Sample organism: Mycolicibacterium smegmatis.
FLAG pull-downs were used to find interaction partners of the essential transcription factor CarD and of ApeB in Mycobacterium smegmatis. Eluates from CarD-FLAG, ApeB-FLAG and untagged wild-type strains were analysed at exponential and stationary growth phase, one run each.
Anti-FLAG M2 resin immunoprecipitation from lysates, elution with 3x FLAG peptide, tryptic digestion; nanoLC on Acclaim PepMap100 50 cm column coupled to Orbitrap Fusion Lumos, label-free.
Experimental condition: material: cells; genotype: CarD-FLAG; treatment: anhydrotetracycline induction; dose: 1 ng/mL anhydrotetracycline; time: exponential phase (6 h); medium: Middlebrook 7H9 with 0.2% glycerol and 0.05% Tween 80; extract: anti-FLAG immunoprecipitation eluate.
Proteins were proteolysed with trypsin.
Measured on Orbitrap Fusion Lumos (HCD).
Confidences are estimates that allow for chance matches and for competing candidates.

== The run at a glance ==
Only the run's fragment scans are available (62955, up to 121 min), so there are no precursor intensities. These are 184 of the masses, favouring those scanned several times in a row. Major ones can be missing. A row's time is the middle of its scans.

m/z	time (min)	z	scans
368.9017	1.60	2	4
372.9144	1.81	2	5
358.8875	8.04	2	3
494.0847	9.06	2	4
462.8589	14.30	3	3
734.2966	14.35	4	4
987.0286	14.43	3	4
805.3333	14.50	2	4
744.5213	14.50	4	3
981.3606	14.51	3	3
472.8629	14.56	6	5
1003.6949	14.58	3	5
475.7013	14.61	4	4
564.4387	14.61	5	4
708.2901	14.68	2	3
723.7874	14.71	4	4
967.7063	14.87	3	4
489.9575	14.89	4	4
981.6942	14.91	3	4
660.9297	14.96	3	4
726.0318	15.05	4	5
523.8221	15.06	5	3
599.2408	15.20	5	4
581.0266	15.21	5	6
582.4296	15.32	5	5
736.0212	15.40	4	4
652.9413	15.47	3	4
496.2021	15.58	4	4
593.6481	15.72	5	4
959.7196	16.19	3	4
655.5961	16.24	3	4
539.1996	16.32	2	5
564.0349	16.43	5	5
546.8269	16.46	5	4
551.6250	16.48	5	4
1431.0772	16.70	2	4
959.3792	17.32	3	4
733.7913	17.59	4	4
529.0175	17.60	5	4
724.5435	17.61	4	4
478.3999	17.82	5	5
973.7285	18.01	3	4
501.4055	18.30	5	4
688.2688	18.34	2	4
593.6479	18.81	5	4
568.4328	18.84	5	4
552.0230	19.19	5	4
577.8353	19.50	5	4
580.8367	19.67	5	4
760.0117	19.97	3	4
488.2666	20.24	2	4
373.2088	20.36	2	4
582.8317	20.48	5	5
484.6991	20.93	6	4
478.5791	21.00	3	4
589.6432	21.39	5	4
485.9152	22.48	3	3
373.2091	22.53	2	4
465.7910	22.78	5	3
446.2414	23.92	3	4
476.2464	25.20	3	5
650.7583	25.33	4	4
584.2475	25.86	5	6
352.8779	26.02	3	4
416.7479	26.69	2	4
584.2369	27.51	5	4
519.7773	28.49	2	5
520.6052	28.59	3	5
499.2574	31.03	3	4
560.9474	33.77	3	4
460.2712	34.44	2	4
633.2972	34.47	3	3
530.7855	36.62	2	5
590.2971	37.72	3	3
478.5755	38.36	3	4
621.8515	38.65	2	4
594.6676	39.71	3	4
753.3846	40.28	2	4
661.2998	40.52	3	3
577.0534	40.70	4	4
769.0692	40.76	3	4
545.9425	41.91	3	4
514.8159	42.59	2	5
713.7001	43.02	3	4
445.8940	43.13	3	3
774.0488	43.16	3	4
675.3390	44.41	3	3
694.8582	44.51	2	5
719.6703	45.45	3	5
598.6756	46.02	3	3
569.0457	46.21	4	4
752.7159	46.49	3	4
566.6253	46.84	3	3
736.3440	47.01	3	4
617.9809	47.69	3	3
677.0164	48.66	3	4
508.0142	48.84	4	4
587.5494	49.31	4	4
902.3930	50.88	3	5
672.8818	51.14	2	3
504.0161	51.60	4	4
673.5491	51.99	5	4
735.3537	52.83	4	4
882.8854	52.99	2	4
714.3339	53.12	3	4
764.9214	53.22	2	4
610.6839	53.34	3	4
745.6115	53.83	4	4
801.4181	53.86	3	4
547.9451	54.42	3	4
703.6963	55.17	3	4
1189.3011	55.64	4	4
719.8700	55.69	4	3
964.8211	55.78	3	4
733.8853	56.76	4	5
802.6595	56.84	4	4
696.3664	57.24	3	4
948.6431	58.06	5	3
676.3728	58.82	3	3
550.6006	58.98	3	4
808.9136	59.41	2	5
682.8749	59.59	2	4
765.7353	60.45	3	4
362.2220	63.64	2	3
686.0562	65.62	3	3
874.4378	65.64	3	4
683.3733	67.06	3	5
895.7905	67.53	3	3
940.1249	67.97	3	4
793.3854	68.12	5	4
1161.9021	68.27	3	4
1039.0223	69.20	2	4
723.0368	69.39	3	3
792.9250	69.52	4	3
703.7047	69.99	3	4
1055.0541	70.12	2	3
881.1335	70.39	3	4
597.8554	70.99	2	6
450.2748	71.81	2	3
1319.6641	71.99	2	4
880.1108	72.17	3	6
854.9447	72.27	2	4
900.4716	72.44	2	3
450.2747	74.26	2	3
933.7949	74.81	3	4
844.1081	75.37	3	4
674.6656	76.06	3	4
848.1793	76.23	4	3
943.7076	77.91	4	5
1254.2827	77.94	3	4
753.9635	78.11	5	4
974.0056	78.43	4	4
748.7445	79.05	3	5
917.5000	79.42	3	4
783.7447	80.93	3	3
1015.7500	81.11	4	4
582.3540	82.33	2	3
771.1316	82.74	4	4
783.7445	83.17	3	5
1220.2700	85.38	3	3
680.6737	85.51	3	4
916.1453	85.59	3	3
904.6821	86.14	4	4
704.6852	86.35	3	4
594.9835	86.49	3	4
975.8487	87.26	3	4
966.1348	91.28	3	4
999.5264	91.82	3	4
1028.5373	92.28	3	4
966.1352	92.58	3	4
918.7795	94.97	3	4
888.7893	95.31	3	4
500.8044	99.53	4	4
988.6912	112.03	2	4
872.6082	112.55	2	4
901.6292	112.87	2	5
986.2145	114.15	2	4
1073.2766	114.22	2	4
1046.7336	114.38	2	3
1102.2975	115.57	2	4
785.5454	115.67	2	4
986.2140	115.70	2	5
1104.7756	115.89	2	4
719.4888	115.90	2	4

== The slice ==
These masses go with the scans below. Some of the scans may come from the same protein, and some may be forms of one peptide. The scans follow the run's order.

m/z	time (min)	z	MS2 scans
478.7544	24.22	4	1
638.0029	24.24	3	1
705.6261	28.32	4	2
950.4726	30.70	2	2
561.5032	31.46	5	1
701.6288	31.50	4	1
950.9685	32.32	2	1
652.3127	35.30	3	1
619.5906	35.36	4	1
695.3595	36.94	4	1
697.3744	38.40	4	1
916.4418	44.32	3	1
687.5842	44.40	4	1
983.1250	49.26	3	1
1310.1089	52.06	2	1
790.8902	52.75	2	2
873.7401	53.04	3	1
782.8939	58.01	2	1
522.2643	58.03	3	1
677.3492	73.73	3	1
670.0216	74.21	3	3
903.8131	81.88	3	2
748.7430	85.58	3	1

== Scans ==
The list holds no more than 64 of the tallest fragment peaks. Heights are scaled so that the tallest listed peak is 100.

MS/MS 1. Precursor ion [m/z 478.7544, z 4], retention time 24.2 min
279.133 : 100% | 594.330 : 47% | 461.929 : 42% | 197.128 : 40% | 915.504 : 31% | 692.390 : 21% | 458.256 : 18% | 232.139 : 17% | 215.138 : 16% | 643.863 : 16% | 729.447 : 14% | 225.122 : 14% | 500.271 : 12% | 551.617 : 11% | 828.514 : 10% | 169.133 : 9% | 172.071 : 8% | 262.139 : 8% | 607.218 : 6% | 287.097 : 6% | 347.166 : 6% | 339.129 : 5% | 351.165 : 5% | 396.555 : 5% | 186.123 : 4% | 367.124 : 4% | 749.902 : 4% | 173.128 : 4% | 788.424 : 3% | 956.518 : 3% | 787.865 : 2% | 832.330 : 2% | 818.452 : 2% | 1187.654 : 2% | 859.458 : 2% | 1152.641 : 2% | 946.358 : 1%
Peak assignments:
- 169.133: int PV-CO
- 172.071: int GN
- 186.123: int GK
- 197.128: int PV
- 215.138: a2+
- 225.122: b2-H2O+
- 232.139: y2+
- 287.097: int GND
- 347.166: y3+
- 396.555: y11+++
- 458.256: y8++
- 461.929: y13+++
- 500.271: y14+++
- 594.330: y11++
- 643.863: y12++
- 692.390: y13++
- 749.902: y14++
- 818.452: y7+
- 915.504: y8+
- 1187.654: y11+
Sequence: ELGNDPVSGKPMVIKDGR
Certainty: 0.90
Source protein: DNA topoisomerase 1 (topA, A0R5D9)

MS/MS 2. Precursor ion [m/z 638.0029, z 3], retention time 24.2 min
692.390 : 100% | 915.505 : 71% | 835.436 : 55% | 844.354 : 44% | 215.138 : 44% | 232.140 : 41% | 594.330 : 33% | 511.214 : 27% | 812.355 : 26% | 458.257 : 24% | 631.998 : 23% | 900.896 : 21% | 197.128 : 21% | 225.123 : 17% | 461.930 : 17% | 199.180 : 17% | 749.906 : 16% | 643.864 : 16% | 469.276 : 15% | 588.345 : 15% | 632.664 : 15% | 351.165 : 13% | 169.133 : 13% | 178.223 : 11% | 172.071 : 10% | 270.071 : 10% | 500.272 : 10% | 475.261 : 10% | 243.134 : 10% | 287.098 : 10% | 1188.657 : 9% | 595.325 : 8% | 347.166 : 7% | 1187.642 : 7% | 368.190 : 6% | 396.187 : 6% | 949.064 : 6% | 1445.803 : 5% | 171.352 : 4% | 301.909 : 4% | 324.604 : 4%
Same neutral mass as scan 1, at another charge and at about the same time. The peaks in common include scan 1's y2+, y3+, y8+, y8++, y11++, y12++, y13++ and y14++.
Peak assignments:
- 169.133: int PV-CO
- 172.071: int GN
- 197.128: int PV
- 215.138: a2+
- 225.123: b2-H2O+
- 232.140: y2+
- 243.134: b2+
- 287.098: int GND
- 347.166: y3+
- 396.187: b4-H2O+
- 458.257: y8++
- 469.276: int PVSGK
- 475.261: y4+
- 511.214: b5-H2O+
- 588.345: y5+
- 594.330: y11++
- 631.998: precursor-H2O+++
- 643.864: y12++
- 692.390: y13++
- 749.906: y14++
- 835.436: y16++
- 915.505: y8+
Sequence: ELGNDPVSGKPMVIKDGR
Certainty: 0.99
Source protein: DNA topoisomerase 1 (topA, A0R5D9)

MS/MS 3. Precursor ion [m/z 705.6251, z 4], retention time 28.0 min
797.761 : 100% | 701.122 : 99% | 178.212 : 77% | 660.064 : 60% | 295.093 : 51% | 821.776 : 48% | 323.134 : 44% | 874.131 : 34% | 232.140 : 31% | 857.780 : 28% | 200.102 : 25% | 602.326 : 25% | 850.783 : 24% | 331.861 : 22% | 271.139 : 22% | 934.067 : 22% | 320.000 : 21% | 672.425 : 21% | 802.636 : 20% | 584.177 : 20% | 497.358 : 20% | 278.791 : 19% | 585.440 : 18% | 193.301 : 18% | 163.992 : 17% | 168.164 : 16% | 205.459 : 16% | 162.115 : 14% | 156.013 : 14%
Peak assignments:
- 200.102: b2+
- 232.140: y2+
- 271.139: b3+
- 602.326: y11++
- 701.122: precursor-H2O++++
- 797.761: y22+++
- 874.131: y25+++
Sequence: QAASAPPLRELGNDPVSGKPM(ox)VIKDGR
Certainty: 0.60
Source protein: DNA topoisomerase 1 (topA, A0R5D9), if the peptide is right

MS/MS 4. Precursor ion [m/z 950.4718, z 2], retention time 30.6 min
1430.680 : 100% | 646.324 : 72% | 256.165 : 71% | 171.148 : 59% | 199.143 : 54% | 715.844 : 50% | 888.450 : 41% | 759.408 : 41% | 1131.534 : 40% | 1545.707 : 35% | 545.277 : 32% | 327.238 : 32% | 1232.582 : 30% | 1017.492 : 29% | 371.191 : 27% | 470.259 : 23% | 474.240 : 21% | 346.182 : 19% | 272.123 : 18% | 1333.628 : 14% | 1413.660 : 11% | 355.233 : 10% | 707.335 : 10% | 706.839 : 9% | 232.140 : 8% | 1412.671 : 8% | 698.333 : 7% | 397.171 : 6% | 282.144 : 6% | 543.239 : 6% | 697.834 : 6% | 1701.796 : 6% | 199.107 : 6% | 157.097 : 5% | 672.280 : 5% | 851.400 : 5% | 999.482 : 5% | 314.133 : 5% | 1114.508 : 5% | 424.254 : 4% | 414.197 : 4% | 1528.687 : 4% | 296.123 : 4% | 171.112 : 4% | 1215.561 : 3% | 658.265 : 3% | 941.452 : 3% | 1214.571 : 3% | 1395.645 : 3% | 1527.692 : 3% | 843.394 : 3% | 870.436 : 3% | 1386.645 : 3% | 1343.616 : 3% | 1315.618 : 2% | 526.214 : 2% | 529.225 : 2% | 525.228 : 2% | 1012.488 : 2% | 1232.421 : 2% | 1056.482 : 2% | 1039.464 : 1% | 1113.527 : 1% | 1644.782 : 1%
Peak assignments:
- 157.097: int VG
- 171.112: int PT-CO
- 171.148: a2+
- 199.107: int PT
- 199.143: b2+
- 232.140: y2+
- 256.165: b3+
- 272.123: int GVD
- 296.123: int DPT-H2O
- 314.133: int DPT
- 327.238: a4+
- 346.182: y3+
- 355.233: b4+
- 371.191: int VGVD
- 414.197: int PTTN
- 470.259: b5+
- 474.240: y4+
- 543.239: int PTTNE
- 545.277: y5+
- 646.324: y6+
- 672.280: int PTTNEE
- 706.839: y13-H2O++
- 707.335: y13-NH3++
- 715.844: y13++
- 759.408: y7+
- 851.400: y16++
- 870.436: y8-H2O+
- 888.450: y8+
- 999.482: y9-H2O+
- 1012.488: b10+
- 1017.492: y9+
- 1113.527: y10-H2O+
- 1114.508: y10-NH3+
- 1131.534: y10+
- 1214.571: y11-H2O+
- 1215.561: y11-NH3+
- 1232.582: y11+
- 1315.618: y12-H2O+
- 1333.628: y12+
- 1412.671: y13-H2O+
- 1413.660: y13-NH3+
- 1430.680: y13+
- 1527.692: y14-H2O+
- 1528.687: y14-NH3+
- 1545.707: y14+
- 1644.782: y15+
- 1701.796: y16+
Sequence: VVGVDPTTNEEITAQNGR
Certainty: 0.99
Source protein: DNA topoisomerase 1 (topA, A0R5D9)

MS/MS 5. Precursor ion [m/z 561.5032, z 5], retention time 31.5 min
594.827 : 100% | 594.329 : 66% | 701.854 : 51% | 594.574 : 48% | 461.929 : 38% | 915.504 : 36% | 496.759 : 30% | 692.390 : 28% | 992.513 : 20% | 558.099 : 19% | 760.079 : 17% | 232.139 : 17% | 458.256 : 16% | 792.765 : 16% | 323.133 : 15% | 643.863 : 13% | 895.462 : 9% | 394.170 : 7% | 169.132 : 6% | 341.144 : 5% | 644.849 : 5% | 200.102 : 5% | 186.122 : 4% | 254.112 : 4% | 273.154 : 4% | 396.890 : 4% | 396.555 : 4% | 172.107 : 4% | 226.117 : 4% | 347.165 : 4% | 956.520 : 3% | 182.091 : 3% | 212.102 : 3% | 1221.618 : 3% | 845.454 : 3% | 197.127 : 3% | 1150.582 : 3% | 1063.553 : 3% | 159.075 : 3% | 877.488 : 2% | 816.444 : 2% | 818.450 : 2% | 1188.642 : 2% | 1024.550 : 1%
Compared with scan 1, the neutral mass is about 891.49 Da heavier. Recurring here: scan 1's y7+, y8+, y8++, y11++, y11+++, y12++, y13++ and y13+++.
Peak assignments:
- 159.075: int AS
- 169.132: int PV-CO
- 172.107: a2+
- 182.091: b2-H2O+
- 186.122: int GK
- 197.127: int PV
- 200.102: b2+
- 232.139: y2+
- 254.112: b3-NH3+
- 273.154: int SGK
- 341.144: b4-NH3+
- 347.165: y3+
- 396.555: y11+++
- 396.890: y11+++ 13C
- 458.256: y8++
- 461.929: y13+++
- 558.099: precursor-NH3^5
- 594.329: y11++
- 643.863: y12++
- 692.390: y13++
- 701.854: b14-H2O++
- 760.079: y21+++
- 818.450: y7+
- 915.504: y8+
Sequence: QAASAPPLRELGNDPVSGKPMVIKDGR
Certainty: 0.90
Source protein: DNA topoisomerase 1 (topA, A0R5D9)

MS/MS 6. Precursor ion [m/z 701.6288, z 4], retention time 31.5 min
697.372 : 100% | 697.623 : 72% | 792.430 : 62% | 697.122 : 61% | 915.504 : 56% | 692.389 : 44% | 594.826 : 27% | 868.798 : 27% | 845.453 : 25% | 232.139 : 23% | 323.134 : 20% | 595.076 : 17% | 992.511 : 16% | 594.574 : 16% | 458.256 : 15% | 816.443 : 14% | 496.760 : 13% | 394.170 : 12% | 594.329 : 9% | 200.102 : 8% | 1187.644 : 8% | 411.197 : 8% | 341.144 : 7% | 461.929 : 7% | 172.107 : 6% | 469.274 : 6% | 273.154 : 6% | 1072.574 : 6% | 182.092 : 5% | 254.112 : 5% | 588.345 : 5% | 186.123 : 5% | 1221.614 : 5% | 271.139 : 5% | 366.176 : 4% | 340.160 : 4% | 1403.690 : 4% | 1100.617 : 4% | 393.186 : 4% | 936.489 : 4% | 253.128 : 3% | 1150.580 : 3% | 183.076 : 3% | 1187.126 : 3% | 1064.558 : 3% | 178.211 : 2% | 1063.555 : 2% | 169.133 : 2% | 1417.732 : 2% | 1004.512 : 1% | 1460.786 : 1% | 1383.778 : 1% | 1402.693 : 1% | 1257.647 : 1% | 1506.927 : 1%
Same neutral mass as scan 5, in a different charge state and at about the same time. The peaks in common include that scan's b2+, y2+, y8+, y8++, y11++, y13++ and y13+++.
Peak assignments:
- 172.107: a2+
- 182.092: b2-H2O+
- 183.076: b2-NH3+
- 186.123: int GK
- 200.102: b2+
- 232.139: y2+
- 253.128: b3-H2O+
- 254.112: b3-NH3+
- 271.139: b3+
- 273.154: int SGK
- 340.160: b4-H2O+
- 341.144: b4-NH3+
- 411.197: b5-H2O+
- 458.256: y8++
- 461.929: y13+++
- 469.274: int PVSGK
- 588.345: y5+
- 594.329: y11++
- 692.389: y13++
- 697.122: precursor-H2O++++
- 697.372: precursor-NH3++++
- 697.623: precursor-NH3++++ 13C
- 792.430: y22+++
- 868.798: y25+++
- 915.504: y8+
- 936.489: b19-NH3++
- 1004.512: b10-NH3+
- 1100.617: y10+
- 1187.644: y11+
- 1383.778: y13+
- 1402.693: b14-H2O+
- 1403.690: b14-NH3+
Sequence: QAASAPPLRELGNDPVSGKPMVIKDGR
Certainty: 0.90
Source protein: DNA topoisomerase 1 (topA, A0R5D9)

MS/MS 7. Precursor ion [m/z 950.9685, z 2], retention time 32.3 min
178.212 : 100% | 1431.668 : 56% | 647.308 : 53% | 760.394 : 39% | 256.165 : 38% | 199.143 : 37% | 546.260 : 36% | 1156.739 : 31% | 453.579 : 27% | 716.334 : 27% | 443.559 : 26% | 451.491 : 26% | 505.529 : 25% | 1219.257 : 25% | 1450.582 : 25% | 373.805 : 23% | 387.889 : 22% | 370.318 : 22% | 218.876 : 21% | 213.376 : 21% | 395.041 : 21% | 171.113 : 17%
Against scan 4, this peptide measures about 0.99 Da heavier. Recurring here: that scan's b2+ and b3+. Moved by the same mass, divided by the ion's charge: scan 4's y5+ to 546.260, y6+ to 647.308, y7+ to 760.394, y13+ to 1431.668, y13++ to 716.334.
Peak assignments:
- 199.143: b2+
- 256.165: b3+
- 546.260: y5+
- 647.308: y6+
- 716.334: y13++
- 760.394: y7+
- 1431.668: y13+
Sequence: VVGVDPTTNEEITAQN(deam)GR
Certainty: 0.75
Not ruled out: VVGVDPTTNEEITAQ(deam)NGR (0.15)
The peaks do not settle the modification site.
Source protein: DNA topoisomerase 1 (topA, A0R5D9)

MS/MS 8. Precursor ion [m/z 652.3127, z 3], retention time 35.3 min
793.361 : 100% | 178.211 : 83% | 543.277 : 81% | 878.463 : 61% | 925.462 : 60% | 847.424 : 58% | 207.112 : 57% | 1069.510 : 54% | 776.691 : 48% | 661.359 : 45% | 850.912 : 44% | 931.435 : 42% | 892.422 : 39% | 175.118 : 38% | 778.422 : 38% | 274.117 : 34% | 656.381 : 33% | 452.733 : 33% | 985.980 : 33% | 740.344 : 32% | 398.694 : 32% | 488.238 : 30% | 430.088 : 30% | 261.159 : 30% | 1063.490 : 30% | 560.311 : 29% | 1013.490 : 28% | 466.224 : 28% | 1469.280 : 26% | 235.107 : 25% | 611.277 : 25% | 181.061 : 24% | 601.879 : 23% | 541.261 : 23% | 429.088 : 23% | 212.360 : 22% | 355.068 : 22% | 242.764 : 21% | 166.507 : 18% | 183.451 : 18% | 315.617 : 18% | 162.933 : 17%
Peak assignments:
- 175.118: y1+
- 488.238: b9-H2O++
- 543.277: y5-NH3+
- 560.311: y5+
- 661.359: y6+
- 740.344: y14++
- 793.361: b7+
- 847.424: y8+
- 892.422: b8+
- 1063.490: y10+
Sequence: DGRFGPYVTDGETNASLR
Certainty: 0.90
Source protein: DNA topoisomerase 1 (topA, A0R5D9)

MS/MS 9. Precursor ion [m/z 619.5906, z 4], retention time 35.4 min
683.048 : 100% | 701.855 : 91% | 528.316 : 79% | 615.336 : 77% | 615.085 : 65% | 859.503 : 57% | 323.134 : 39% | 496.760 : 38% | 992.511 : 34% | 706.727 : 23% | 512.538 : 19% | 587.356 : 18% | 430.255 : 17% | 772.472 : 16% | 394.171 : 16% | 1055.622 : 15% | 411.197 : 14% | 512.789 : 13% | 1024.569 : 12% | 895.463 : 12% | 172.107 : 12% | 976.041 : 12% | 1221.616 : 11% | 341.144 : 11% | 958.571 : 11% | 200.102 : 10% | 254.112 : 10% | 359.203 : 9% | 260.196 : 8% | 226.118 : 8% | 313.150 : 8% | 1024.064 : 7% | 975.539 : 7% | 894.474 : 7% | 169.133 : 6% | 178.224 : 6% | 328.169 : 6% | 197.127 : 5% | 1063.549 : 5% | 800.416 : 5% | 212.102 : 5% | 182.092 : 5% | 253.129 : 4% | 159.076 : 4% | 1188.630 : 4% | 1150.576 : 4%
Compared with scan 5, this peptide measures about 328.15 Da lighter. Shared peaks include scan 5's b2+. Shifted by that mass, divided by the ion's charge: scan 5's y8+ to 587.356 (y5+ here), y11++ to 430.255 (y8++ here), y13++ to 528.316 (y10++ here).
Peak assignments:
- 159.076: int AS
- 169.133: int PV-CO
- 172.107: a2+
- 182.092: b2-H2O+
- 197.127: int PV
- 200.102: b2+
- 253.129: b3-H2O+
- 254.112: b3-NH3+
- 260.196: y2+
- 328.169: int PMV
- 341.144: b4-NH3+
- 411.197: b5-H2O+
- 430.255: y8++
- 528.316: y10++
- 587.356: y5+
- 615.085: precursor-H2O++++
- 615.336: precursor-NH3++++
- 683.048: y19+++
- 701.855: b14-H2O++
- 706.727: y20+++
- 772.472: y7+
- 859.503: y8+
- 958.571: y9+
- 975.539: y18++
- 976.041: y18++ 13C
- 1024.064: y19++
- 1024.569: y19++ 13C
- 1055.622: y10+
Sequence: QAASAPPLRELGNDPVSGKPMVIK
Certainty: 0.90
Source protein: DNA topoisomerase 1 (topA, A0R5D9)

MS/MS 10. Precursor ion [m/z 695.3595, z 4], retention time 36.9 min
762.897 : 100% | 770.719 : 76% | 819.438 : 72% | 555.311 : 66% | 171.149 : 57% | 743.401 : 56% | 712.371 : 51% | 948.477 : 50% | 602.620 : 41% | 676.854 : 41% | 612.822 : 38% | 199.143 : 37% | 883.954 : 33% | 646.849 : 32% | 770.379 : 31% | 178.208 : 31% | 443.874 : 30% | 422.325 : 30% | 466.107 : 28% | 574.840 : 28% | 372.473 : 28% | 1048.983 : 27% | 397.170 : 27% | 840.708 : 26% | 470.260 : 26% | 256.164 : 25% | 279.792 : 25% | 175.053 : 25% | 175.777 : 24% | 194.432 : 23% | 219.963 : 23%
Compared with scan 4, the neutral mass is about 878.48 Da heavier. Shared peaks include that scan's b2+, b3+ and b5+.
Peak assignments:
- 171.149: a2+
- 199.143: b2+
- 256.164: b3+
- 470.260: b5+
- 555.311: y9++
- 612.822: y10++
- 676.854: y11++
- 712.371: y12++
- 762.897: y13++
- 770.379: y20+++
- 770.719: y20+++ 13C
- 819.438: y14++
- 883.954: y15++
- 948.477: y16++
Sequence: VVGVDPTTNEEITAQN(deam)GRYGPYLKR
Certainty: 0.90
Source protein: DNA topoisomerase 1 (topA, A0R5D9)

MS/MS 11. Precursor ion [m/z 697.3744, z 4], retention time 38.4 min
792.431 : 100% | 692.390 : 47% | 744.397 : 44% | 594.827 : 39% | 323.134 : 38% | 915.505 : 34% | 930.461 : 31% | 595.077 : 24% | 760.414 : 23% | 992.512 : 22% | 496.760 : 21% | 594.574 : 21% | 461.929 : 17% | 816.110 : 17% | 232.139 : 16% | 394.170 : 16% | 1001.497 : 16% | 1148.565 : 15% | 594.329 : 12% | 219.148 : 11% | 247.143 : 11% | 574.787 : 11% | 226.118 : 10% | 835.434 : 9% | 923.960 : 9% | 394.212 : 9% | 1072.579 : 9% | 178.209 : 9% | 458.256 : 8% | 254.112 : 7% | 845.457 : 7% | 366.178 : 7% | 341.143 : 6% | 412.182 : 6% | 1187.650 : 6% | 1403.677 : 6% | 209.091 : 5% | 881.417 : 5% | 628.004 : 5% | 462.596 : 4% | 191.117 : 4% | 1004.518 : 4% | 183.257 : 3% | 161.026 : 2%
Compared with scan 5, this peptide measures about 17.01 Da lighter. Shared peaks include that scan's y2+, y8+, y8++, y11++, y13++ and y13+++.
Peak assignments:
- 226.118: a3+
- 232.139: y2+
- 254.112: b3+
- 323.134: b4-H2O+
- 341.143: b4+
- 394.170: b5-H2O+
- 412.182: b5+
- 458.256: y8++
- 461.929: y13+++
- 594.329: y11++
- 692.390: y13++
- 792.431: y22+++
- 816.110: y23+++
- 835.434: y16++
- 915.505: y8+
- 1004.518: b10+
- 1187.650: y11+
- 1403.677: b14+
Sequence: (pyro)-QAASAPPLRELGNDPVSGKPMVIKDGR
Certainty: 0.90
Source protein: DNA topoisomerase 1 (topA, A0R5D9)
Likely interfering peptide: FVFAGEPTTVGNR [z=2] - b2+ 247.143, b3+ 394.212, y7+ 744.397, y9+ 930.461, y10+ 1001.497, y11+ 1148.565

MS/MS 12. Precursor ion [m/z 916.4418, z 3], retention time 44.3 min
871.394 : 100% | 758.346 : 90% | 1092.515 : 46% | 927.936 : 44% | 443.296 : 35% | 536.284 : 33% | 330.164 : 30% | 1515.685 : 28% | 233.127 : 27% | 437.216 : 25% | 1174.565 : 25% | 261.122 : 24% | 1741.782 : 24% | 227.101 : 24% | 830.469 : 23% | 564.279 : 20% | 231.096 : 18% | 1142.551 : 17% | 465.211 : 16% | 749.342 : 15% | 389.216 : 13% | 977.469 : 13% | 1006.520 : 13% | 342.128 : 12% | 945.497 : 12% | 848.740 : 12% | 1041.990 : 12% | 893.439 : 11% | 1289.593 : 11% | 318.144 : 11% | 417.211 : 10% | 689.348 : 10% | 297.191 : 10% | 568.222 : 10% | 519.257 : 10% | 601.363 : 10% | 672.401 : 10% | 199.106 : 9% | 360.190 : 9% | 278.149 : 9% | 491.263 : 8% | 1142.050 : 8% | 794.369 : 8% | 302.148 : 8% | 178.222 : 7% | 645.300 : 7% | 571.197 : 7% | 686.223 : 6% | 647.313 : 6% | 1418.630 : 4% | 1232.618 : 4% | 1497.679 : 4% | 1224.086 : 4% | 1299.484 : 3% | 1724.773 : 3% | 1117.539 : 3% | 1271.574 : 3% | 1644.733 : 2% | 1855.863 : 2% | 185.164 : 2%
Peak assignments:
- 199.106: int TP
- 227.101: int PE
- 231.096: int TE
- 233.127: int PY-CO
- 261.122: int PY
- 297.191: int PAK
- 302.148: b3+
- 318.144: int GPY
- 330.164: int VTE
- 342.128: int PED
- 360.190: int PYV
- 417.211: int GPYV
- 437.216: a4+
- 443.296: y4+
- 465.211: b4+
- 536.284: a5+
- 564.279: b5+
- 568.222: int PEPED
- 571.197: int PEDGGD
- 601.363: y6+
- 645.300: y14++
- 647.313: b6-H2O+
- 672.401: y7+
- 689.348: int PYVTEV
- 749.342: y16-H2O++
- 758.346: y16++
- 794.369: b7+
- 830.469: y9+
- 871.394: y18++
- 893.439: b8+
- 927.936: y19++
- 945.497: y10+
- 977.469: y20++
- 1006.520: b9+
- 1041.990: y21++
- 1092.515: y22++
- 1117.539: y12+
- 1142.050: y23++
- 1142.551: y23++ 13C
- 1174.565: y13+
- 1232.618: b11+
- 1271.574: y14-H2O+
- 1289.593: y14+
- 1418.630: y15+
- 1497.679: y16-H2O+
- 1515.685: y16+
- 1644.733: y17+
- 1741.782: y18+
Sequence: FGPYVTEVLPEPEDGGDDGTAGTPAKK
Certainty: 0.99
Source protein: DNA topoisomerase 1 (topA, A0R5D9)

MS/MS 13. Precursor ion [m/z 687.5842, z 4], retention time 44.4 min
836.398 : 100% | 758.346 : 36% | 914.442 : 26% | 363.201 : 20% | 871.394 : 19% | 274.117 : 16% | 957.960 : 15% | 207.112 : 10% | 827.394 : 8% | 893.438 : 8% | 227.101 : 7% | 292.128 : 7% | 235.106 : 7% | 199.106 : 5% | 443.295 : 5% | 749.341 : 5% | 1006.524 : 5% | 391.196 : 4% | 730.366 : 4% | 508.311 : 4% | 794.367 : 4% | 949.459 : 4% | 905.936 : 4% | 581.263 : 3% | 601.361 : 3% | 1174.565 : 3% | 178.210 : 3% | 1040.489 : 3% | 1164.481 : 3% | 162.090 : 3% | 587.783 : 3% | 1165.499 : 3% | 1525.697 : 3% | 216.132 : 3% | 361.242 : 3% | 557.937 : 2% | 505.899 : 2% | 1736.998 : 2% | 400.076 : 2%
The same neutral mass as scan 12, in a different charge state and at about the same time. The peaks in common include that scan's b7+, b8+, b9+, y4+, y6+, y13+, y16++ and y18++.
Peak assignments:
- 443.295: y4+
- 505.899: y16+++
- 581.263: y18+++
- 587.783: y13++
- 601.361: y6+
- 749.341: y16-H2O++
- 758.346: y16++
- 794.367: b7+
- 871.394: y18++
- 893.438: b8+
- 1006.524: b9+
- 1174.565: y13+
Sequence: FGPYVTEVLPEPEDGGDDGTAGTPAKK
Certainty: 0.90
Source protein: DNA topoisomerase 1 (topA, A0R5D9)

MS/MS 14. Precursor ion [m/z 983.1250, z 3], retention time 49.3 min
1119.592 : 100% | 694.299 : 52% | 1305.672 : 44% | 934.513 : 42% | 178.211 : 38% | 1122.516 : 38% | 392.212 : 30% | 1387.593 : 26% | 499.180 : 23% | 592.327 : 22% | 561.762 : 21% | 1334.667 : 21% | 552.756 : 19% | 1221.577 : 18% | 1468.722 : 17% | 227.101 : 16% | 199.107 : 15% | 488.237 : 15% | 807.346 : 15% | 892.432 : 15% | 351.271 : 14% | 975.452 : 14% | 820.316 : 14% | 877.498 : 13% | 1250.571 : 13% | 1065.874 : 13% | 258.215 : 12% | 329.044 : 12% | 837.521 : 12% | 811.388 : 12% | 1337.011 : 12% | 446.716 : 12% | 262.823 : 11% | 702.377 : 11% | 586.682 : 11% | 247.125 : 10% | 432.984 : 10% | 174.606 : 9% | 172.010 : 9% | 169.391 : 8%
Peak assignments:
- 446.716: b8++
- 488.237: b9-H2O++
- 552.756: b10-H2O++
- 561.762: b10++
- 694.299: y15++
- 702.377: y8+
- 807.346: y17++
- 892.432: b8+
- 1122.516: b10+
- 1221.577: b11+
- 1334.667: b12+
- 1387.593: y15+
Sequence: DGRFGPYVTEVLPEPEDGGDDGTAGTPAK
Certainty: 0.60
Source protein: DNA topoisomerase 1 (topA, A0R5D9), if the peptide is right

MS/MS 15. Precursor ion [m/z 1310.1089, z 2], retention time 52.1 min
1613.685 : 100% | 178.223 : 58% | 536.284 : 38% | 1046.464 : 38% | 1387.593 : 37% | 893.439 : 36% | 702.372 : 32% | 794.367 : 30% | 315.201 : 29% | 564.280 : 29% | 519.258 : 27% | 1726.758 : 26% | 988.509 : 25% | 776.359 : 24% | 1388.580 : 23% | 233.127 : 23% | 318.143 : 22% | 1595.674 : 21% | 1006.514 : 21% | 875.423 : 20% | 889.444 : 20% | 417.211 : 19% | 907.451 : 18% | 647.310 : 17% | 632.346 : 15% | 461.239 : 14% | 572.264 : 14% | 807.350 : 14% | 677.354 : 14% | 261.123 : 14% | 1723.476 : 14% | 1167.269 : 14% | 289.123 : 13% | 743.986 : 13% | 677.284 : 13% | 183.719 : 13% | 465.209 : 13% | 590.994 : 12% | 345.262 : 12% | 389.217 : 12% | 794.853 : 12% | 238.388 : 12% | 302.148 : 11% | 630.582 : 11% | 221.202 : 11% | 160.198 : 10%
Compared with scan 12, the neutral mass is about 128.10 Da lighter. Shared peaks include that scan's b3+, b4+, b5+, b7+, b8+ and b9+. Shifted by that mass: scan 12's y4+ to 315.201 (y3+ here), y9+ to 702.372 (y8+ here), y13+ to 1046.464 (y12+ here), y16+ to 1387.593 (y15+ here), y18+ to 1613.685 (y17+ here).
Peak assignments:
- 233.127: int PY-CO
- 261.123: int PY
- 302.148: b3+
- 315.201: y3+
- 318.143: int GPY
- 417.211: int GPYV
- 461.239: int PYVT
- 465.209: b4+
- 536.284: a5+
- 564.280: b5+
- 647.310: b6-H2O+
- 702.372: y8+
- 776.359: b7-H2O+
- 794.367: b7+
- 807.350: y17++
- 875.423: b8-H2O+
- 893.439: b8+
- 988.509: b9-H2O+
- 1006.514: b9+
- 1046.464: y12+
- 1387.593: y15+
- 1595.674: y17-H2O+
- 1613.685: y17+
- 1726.758: y18+
Sequence: FGPYVTEVLPEPEDGGDDGTAGTPAK
Certainty: 0.90
Source protein: DNA topoisomerase 1 (topA, A0R5D9)

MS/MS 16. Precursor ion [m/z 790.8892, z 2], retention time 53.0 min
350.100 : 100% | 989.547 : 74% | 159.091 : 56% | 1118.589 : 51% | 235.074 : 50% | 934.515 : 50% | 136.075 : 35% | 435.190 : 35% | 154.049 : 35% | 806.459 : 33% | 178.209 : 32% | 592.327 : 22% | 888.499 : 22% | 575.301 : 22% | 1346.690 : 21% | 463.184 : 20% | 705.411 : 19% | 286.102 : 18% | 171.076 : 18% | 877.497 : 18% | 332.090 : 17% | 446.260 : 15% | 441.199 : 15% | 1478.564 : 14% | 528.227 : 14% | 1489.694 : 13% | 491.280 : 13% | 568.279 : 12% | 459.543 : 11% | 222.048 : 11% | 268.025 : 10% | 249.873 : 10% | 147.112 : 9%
Peak assignments:
- 147.112: y1+
- 171.076: b2-CH4SO+
- 235.074: b2+
- 286.102: b3-CH4SO+
- 332.090: b3-H2O+
- 350.100: b3+
- 435.190: a4+
- 446.260: y4+
- 463.184: b4+
- 528.227: b5-CH4SO+
- 575.301: y5+
- 888.499: y8+
- 989.547: y9+
- 1118.589: y10+
- 1346.690: y12+
Sequence: SM(ox)DLETVTLEDALK
Certainty: 0.99
Source protein: DNA topoisomerase 1 (topA, A0R5D9)

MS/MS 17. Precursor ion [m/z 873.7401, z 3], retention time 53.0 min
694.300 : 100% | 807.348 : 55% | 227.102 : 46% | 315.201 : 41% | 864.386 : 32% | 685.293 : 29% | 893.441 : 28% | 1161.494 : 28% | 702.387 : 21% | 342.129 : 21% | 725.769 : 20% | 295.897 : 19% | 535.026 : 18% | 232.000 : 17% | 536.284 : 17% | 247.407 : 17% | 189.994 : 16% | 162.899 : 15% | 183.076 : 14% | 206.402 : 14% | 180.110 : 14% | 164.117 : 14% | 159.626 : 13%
Same neutral mass as scan 15, in a different charge state. Shared peaks include scan 15's b8+, y3+ and y17++.
Peak assignments:
- 227.102: int PE
- 315.201: y3+
- 342.129: int PED
- 685.293: y15-H2O++
- 694.300: y15++
- 807.348: y17++
- 893.441: b8+
- 1161.494: y13+
Sequence: FGPYVTEVLPEPEDGGDDGTAGTPAK
Certainty: 0.60
Source protein: DNA topoisomerase 1 (topA, A0R5D9), if the peptide is right

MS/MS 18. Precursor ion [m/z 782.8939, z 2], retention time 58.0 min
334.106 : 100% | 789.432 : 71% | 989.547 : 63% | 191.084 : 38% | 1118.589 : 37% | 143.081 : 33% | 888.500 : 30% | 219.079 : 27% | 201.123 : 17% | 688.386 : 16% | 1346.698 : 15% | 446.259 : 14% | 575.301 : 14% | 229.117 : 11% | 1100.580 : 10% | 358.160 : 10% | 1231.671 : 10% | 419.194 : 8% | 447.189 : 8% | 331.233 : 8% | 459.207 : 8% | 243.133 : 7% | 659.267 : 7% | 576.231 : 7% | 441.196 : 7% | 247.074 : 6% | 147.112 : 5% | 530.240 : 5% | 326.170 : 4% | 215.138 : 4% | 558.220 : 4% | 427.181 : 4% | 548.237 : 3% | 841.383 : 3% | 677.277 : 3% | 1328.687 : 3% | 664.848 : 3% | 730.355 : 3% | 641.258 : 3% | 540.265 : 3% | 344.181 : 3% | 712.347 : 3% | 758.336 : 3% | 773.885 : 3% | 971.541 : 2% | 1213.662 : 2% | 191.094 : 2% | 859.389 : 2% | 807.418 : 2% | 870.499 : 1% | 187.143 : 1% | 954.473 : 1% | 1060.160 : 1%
Relative to scan 16, this peptide measures about 15.99 Da lighter. Recurring here: that scan's y1+, y4+, y5+, y8+, y9+, y10+ and y12+. Moved by the same mass: scan 16's b2+ to 219.079, b3+ to 334.106, b4+ to 447.189.
Peak assignments:
- 147.112: y1+
- 187.143: int TL-CO
- 191.084: a2+
- 201.123: int TV
- 215.138: int TL
- 219.079: b2+
- 229.117: int DL
- 243.133: int LE
- 247.074: int MD
- 326.170: int LET-H2O
- 331.233: y3+
- 334.106: b3+
- 344.181: int LET
- 358.160: int DLE
- 419.194: a4+
- 446.259: y4+
- 447.189: b4+
- 459.207: int DLET
- 548.237: a5+
- 558.220: b5-H2O+
- 575.301: y5+
- 576.231: b5+
- 659.267: b6-H2O+
- 664.848: y12-H2O++
- 677.277: b6+
- 688.386: y6+
- 758.336: b7-H2O+
- 773.885: precursor-H2O++
- 789.432: y7+
- 859.389: b8-H2O+
- 888.500: y8+
- 971.541: y9-H2O+
- 989.547: y9+
- 1100.580: y10-H2O+
- 1118.589: y10+
- 1213.662: y11-H2O+
- 1231.671: y11+
- 1328.687: y12-H2O+
- 1346.698: y12+
Sequence: SMDLETVTLEDALK
Certainty: 0.99
Source protein: DNA topoisomerase 1 (topA, A0R5D9)

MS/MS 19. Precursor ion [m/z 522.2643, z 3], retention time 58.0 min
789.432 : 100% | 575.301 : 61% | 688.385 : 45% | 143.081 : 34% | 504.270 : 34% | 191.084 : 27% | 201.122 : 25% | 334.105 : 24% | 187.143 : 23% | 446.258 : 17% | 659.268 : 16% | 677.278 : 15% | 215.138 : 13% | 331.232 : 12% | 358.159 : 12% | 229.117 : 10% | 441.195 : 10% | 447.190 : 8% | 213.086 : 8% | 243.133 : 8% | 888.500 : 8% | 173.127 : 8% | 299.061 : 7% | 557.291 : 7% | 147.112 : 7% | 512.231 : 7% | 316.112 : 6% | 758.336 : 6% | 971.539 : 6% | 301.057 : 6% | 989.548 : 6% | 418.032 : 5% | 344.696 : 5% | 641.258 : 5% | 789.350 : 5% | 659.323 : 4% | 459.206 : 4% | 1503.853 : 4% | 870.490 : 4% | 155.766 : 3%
Same neutral mass as scan 18, at another charge and at about the same time. The peaks in common include that scan's y1+, y3+, y4+, y5+, y6+, y7+, y8+ and y9+.
Peak assignments:
- 147.112: y1+
- 173.127: int TV-CO
- 187.143: int TL-CO
- 191.084: a2+
- 201.122: int TV
- 215.138: int TL
- 229.117: int DL
- 243.133: int LE
- 316.112: int EDA
- 331.232: y3+
- 334.105: b3+
- 344.696: y6++
- 358.159: int DLE
- 446.258: y4+
- 447.190: b4+
- 459.206: int DLET
- 557.291: y5-H2O+
- 575.301: y5+
- 659.268: b6-H2O+
- 677.278: b6+
- 688.385: y6+
- 758.336: b7-H2O+
- 789.432: y7+
- 870.490: y8-H2O+
- 888.500: y8+
- 971.539: y9-H2O+
- 989.548: y9+
Sequence: SMDLETVTLEDALK
Certainty: 0.99
Source protein: DNA topoisomerase 1 (topA, A0R5D9)

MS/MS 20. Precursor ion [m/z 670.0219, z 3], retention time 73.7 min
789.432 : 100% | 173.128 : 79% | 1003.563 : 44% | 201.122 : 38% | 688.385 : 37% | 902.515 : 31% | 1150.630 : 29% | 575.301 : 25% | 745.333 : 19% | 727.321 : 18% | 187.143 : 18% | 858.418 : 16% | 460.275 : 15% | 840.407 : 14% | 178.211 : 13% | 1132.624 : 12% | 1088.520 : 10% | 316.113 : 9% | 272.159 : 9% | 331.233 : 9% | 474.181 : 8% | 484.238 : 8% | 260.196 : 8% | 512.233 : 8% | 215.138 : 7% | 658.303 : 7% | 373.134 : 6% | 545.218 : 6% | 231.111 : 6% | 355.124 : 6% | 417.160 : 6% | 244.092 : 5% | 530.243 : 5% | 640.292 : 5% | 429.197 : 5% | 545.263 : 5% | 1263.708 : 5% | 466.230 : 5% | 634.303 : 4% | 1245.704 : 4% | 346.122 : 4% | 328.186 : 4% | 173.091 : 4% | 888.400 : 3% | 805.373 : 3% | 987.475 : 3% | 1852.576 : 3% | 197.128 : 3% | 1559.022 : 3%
Peak assignments:
- 173.091: int AT
- 173.128: a2+
- 187.143: int TI-CO
- 197.128: int TI-H2O
- 201.122: b2+
- 215.138: int TI
- 244.092: int DQ
- 260.196: y2+
- 272.159: b3+
- 316.113: int DEA
- 331.233: y3+
- 346.122: int TED
- 355.124: int EDQ-H2O
- 373.134: int EDQ
- 417.160: int ATED
- 429.197: int LDEA
- 460.275: y4+
- 474.181: int TEDQ
- 484.238: b5-H2O+
- 575.301: y5+
- 688.385: y6+
- 727.321: b7-H2O+
- 745.333: b7+
- 789.432: y7+
- 840.407: b8-H2O+
- 858.418: b8+
- 902.515: y8+
- 987.475: b9-H2O+
- 1003.563: y9+
- 1088.520: b10-H2O+
- 1132.624: y10-H2O+
- 1150.630: y10+
- 1245.704: y11-H2O+
- 1263.708: y11+
Sequence: SLATEDQIFTITLDEALK
Certainty: 0.99
Source protein: DNA topoisomerase 1 (topA, A0R5D9)

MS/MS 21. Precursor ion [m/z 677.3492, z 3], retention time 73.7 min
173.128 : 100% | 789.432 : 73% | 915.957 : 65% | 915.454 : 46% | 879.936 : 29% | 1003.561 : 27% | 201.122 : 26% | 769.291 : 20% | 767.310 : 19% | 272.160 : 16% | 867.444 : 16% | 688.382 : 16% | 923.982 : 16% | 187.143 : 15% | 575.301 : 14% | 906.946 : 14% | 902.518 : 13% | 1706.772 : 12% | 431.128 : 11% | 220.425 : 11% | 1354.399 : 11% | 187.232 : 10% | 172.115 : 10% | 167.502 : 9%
Peak assignments:
- 173.128: a2+
- 201.122: b2+
- 272.160: b3+
- 575.301: y5+
- 688.382: y6+
- 767.310: b7+
- 789.432: y7+
- 879.936: y15++
- 902.518: y8+
- 906.946: y16-NH3++
- 915.454: y16++
- 915.957: y16++ 13C
- 1003.561: y9+
Sequence: SLATEDQIFTITLDEALK + a sodium ion in place of a proton (+21.982 Da) (site open)
Certainty: 0.40
Source protein: DNA topoisomerase 1 (topA, A0R5D9), if the peptide is right

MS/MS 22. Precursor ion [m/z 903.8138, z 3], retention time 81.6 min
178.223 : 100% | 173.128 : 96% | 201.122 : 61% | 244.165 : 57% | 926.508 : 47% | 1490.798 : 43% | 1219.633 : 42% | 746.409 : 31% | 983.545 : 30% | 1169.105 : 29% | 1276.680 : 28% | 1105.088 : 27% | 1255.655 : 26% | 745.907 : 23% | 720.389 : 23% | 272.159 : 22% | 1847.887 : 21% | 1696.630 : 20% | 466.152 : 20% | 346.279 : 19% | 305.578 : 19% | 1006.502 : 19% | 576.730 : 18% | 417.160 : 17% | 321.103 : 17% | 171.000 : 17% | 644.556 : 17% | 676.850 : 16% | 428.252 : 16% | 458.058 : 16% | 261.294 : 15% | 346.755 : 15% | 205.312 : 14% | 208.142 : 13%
Against scan 20, this peptide measures about 701.38 Da heavier. The peaks in common include scan 20's b2+ and b3+. Moved by the same mass: that scan's y5+ to 1276.680 (y11+ here), y7+ to 1490.798 (y13+ here).
Peak assignments:
- 173.128: a2+
- 201.122: b2+
- 244.165: y2+
- 272.159: b3+
- 417.160: int ATED
- 720.389: y6+
- 745.907: y13++
- 746.409: y13++ 13C
- 926.508: y16++
- 1169.105: b21++
- 1219.633: b11+
- 1276.680: y11+
- 1490.798: y13+
Sequence: SLATEDQIFTITLDEALKIYAEPK
Certainty: 0.90
Source protein: DNA topoisomerase 1 (topA, A0R5D9)

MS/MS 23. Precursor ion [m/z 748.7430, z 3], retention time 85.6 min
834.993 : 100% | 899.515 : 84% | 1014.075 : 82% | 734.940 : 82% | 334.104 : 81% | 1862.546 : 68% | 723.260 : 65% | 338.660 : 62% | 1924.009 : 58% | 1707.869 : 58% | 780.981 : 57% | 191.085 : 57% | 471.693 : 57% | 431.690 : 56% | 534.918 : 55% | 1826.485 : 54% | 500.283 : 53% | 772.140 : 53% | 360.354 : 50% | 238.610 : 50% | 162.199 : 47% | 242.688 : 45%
Peak assignments:
- 191.085: a2+
- 334.104: b3+
- 734.940: y13++
- 834.993: y15++
- 899.515: y16++
Sequence: SMDLETVTLEDALKLLSLPR
Certainty: 0.60
Source protein: DNA topoisomerase 1 (topA, A0R5D9), if the peptide is right

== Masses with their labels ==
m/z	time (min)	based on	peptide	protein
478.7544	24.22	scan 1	ELGNDPVSGKPMVIKDGR	topA
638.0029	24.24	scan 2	ELGNDPVSGKPMVIKDGR	topA
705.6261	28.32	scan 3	QAASAPPLRELGNDPVSGKPM(ox)VIKDGR (uncertain)	topA, if the peptide is right
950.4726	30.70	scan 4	VVGVDPTTNEEITAQNGR	topA
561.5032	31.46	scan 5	QAASAPPLRELGNDPVSGKPMVIKDGR	topA
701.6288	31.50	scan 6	QAASAPPLRELGNDPVSGKPMVIKDGR	topA
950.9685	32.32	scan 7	VVGVDPTTNEEITAQN(deam)GR (site uncertain)	topA
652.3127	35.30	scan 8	DGRFGPYVTDGETNASLR	topA
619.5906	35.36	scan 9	QAASAPPLRELGNDPVSGKPMVIK	topA
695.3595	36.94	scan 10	VVGVDPTTNEEITAQN(deam)GRYGPYLKR	topA
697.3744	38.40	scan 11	(pyro)-QAASAPPLRELGNDPVSGKPMVIKDGR	topA
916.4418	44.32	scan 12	FGPYVTEVLPEPEDGGDDGTAGTPAKK	topA
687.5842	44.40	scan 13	FGPYVTEVLPEPEDGGDDGTAGTPAKK	topA
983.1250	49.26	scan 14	DGRFGPYVTEVLPEPEDGGDDGTAGTPAK (uncertain)	topA, if the peptide is right
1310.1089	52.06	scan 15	FGPYVTEVLPEPEDGGDDGTAGTPAK	topA
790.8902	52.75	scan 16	SM(ox)DLETVTLEDALK	topA
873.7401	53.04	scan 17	FGPYVTEVLPEPEDGGDDGTAGTPAK (uncertain)	topA, if the peptide is right
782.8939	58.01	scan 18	SMDLETVTLEDALK	topA
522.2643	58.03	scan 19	SMDLETVTLEDALK	topA
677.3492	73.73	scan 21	SLATEDQIFTITLDEALK plus a sodium ion in place of a proton (+21.982 Da), site not determined (only a guess)	topA, if the peptide is right
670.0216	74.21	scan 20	SLATEDQIFTITLDEALK	topA
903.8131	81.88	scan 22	SLATEDQIFTITLDEALKIYAEPK	topA
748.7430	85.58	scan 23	SMDLETVTLEDALKLLSLPR (uncertain)	topA, if the peptide is right

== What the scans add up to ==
- Scans 1, 2, 4, 5, 6, 7, 8, 9, 10, 11, 12, 13, 15, 16, 18, 19, 20 and 22: 11 peptides of DNA topoisomerase 1 (topA, A0R5D9). These scans cover residues 725-751, 768-781, 788-812, 818-841 and 846-887 of its 936 residues. Scans 3, 14, 17, 21 and 23 may belong here too.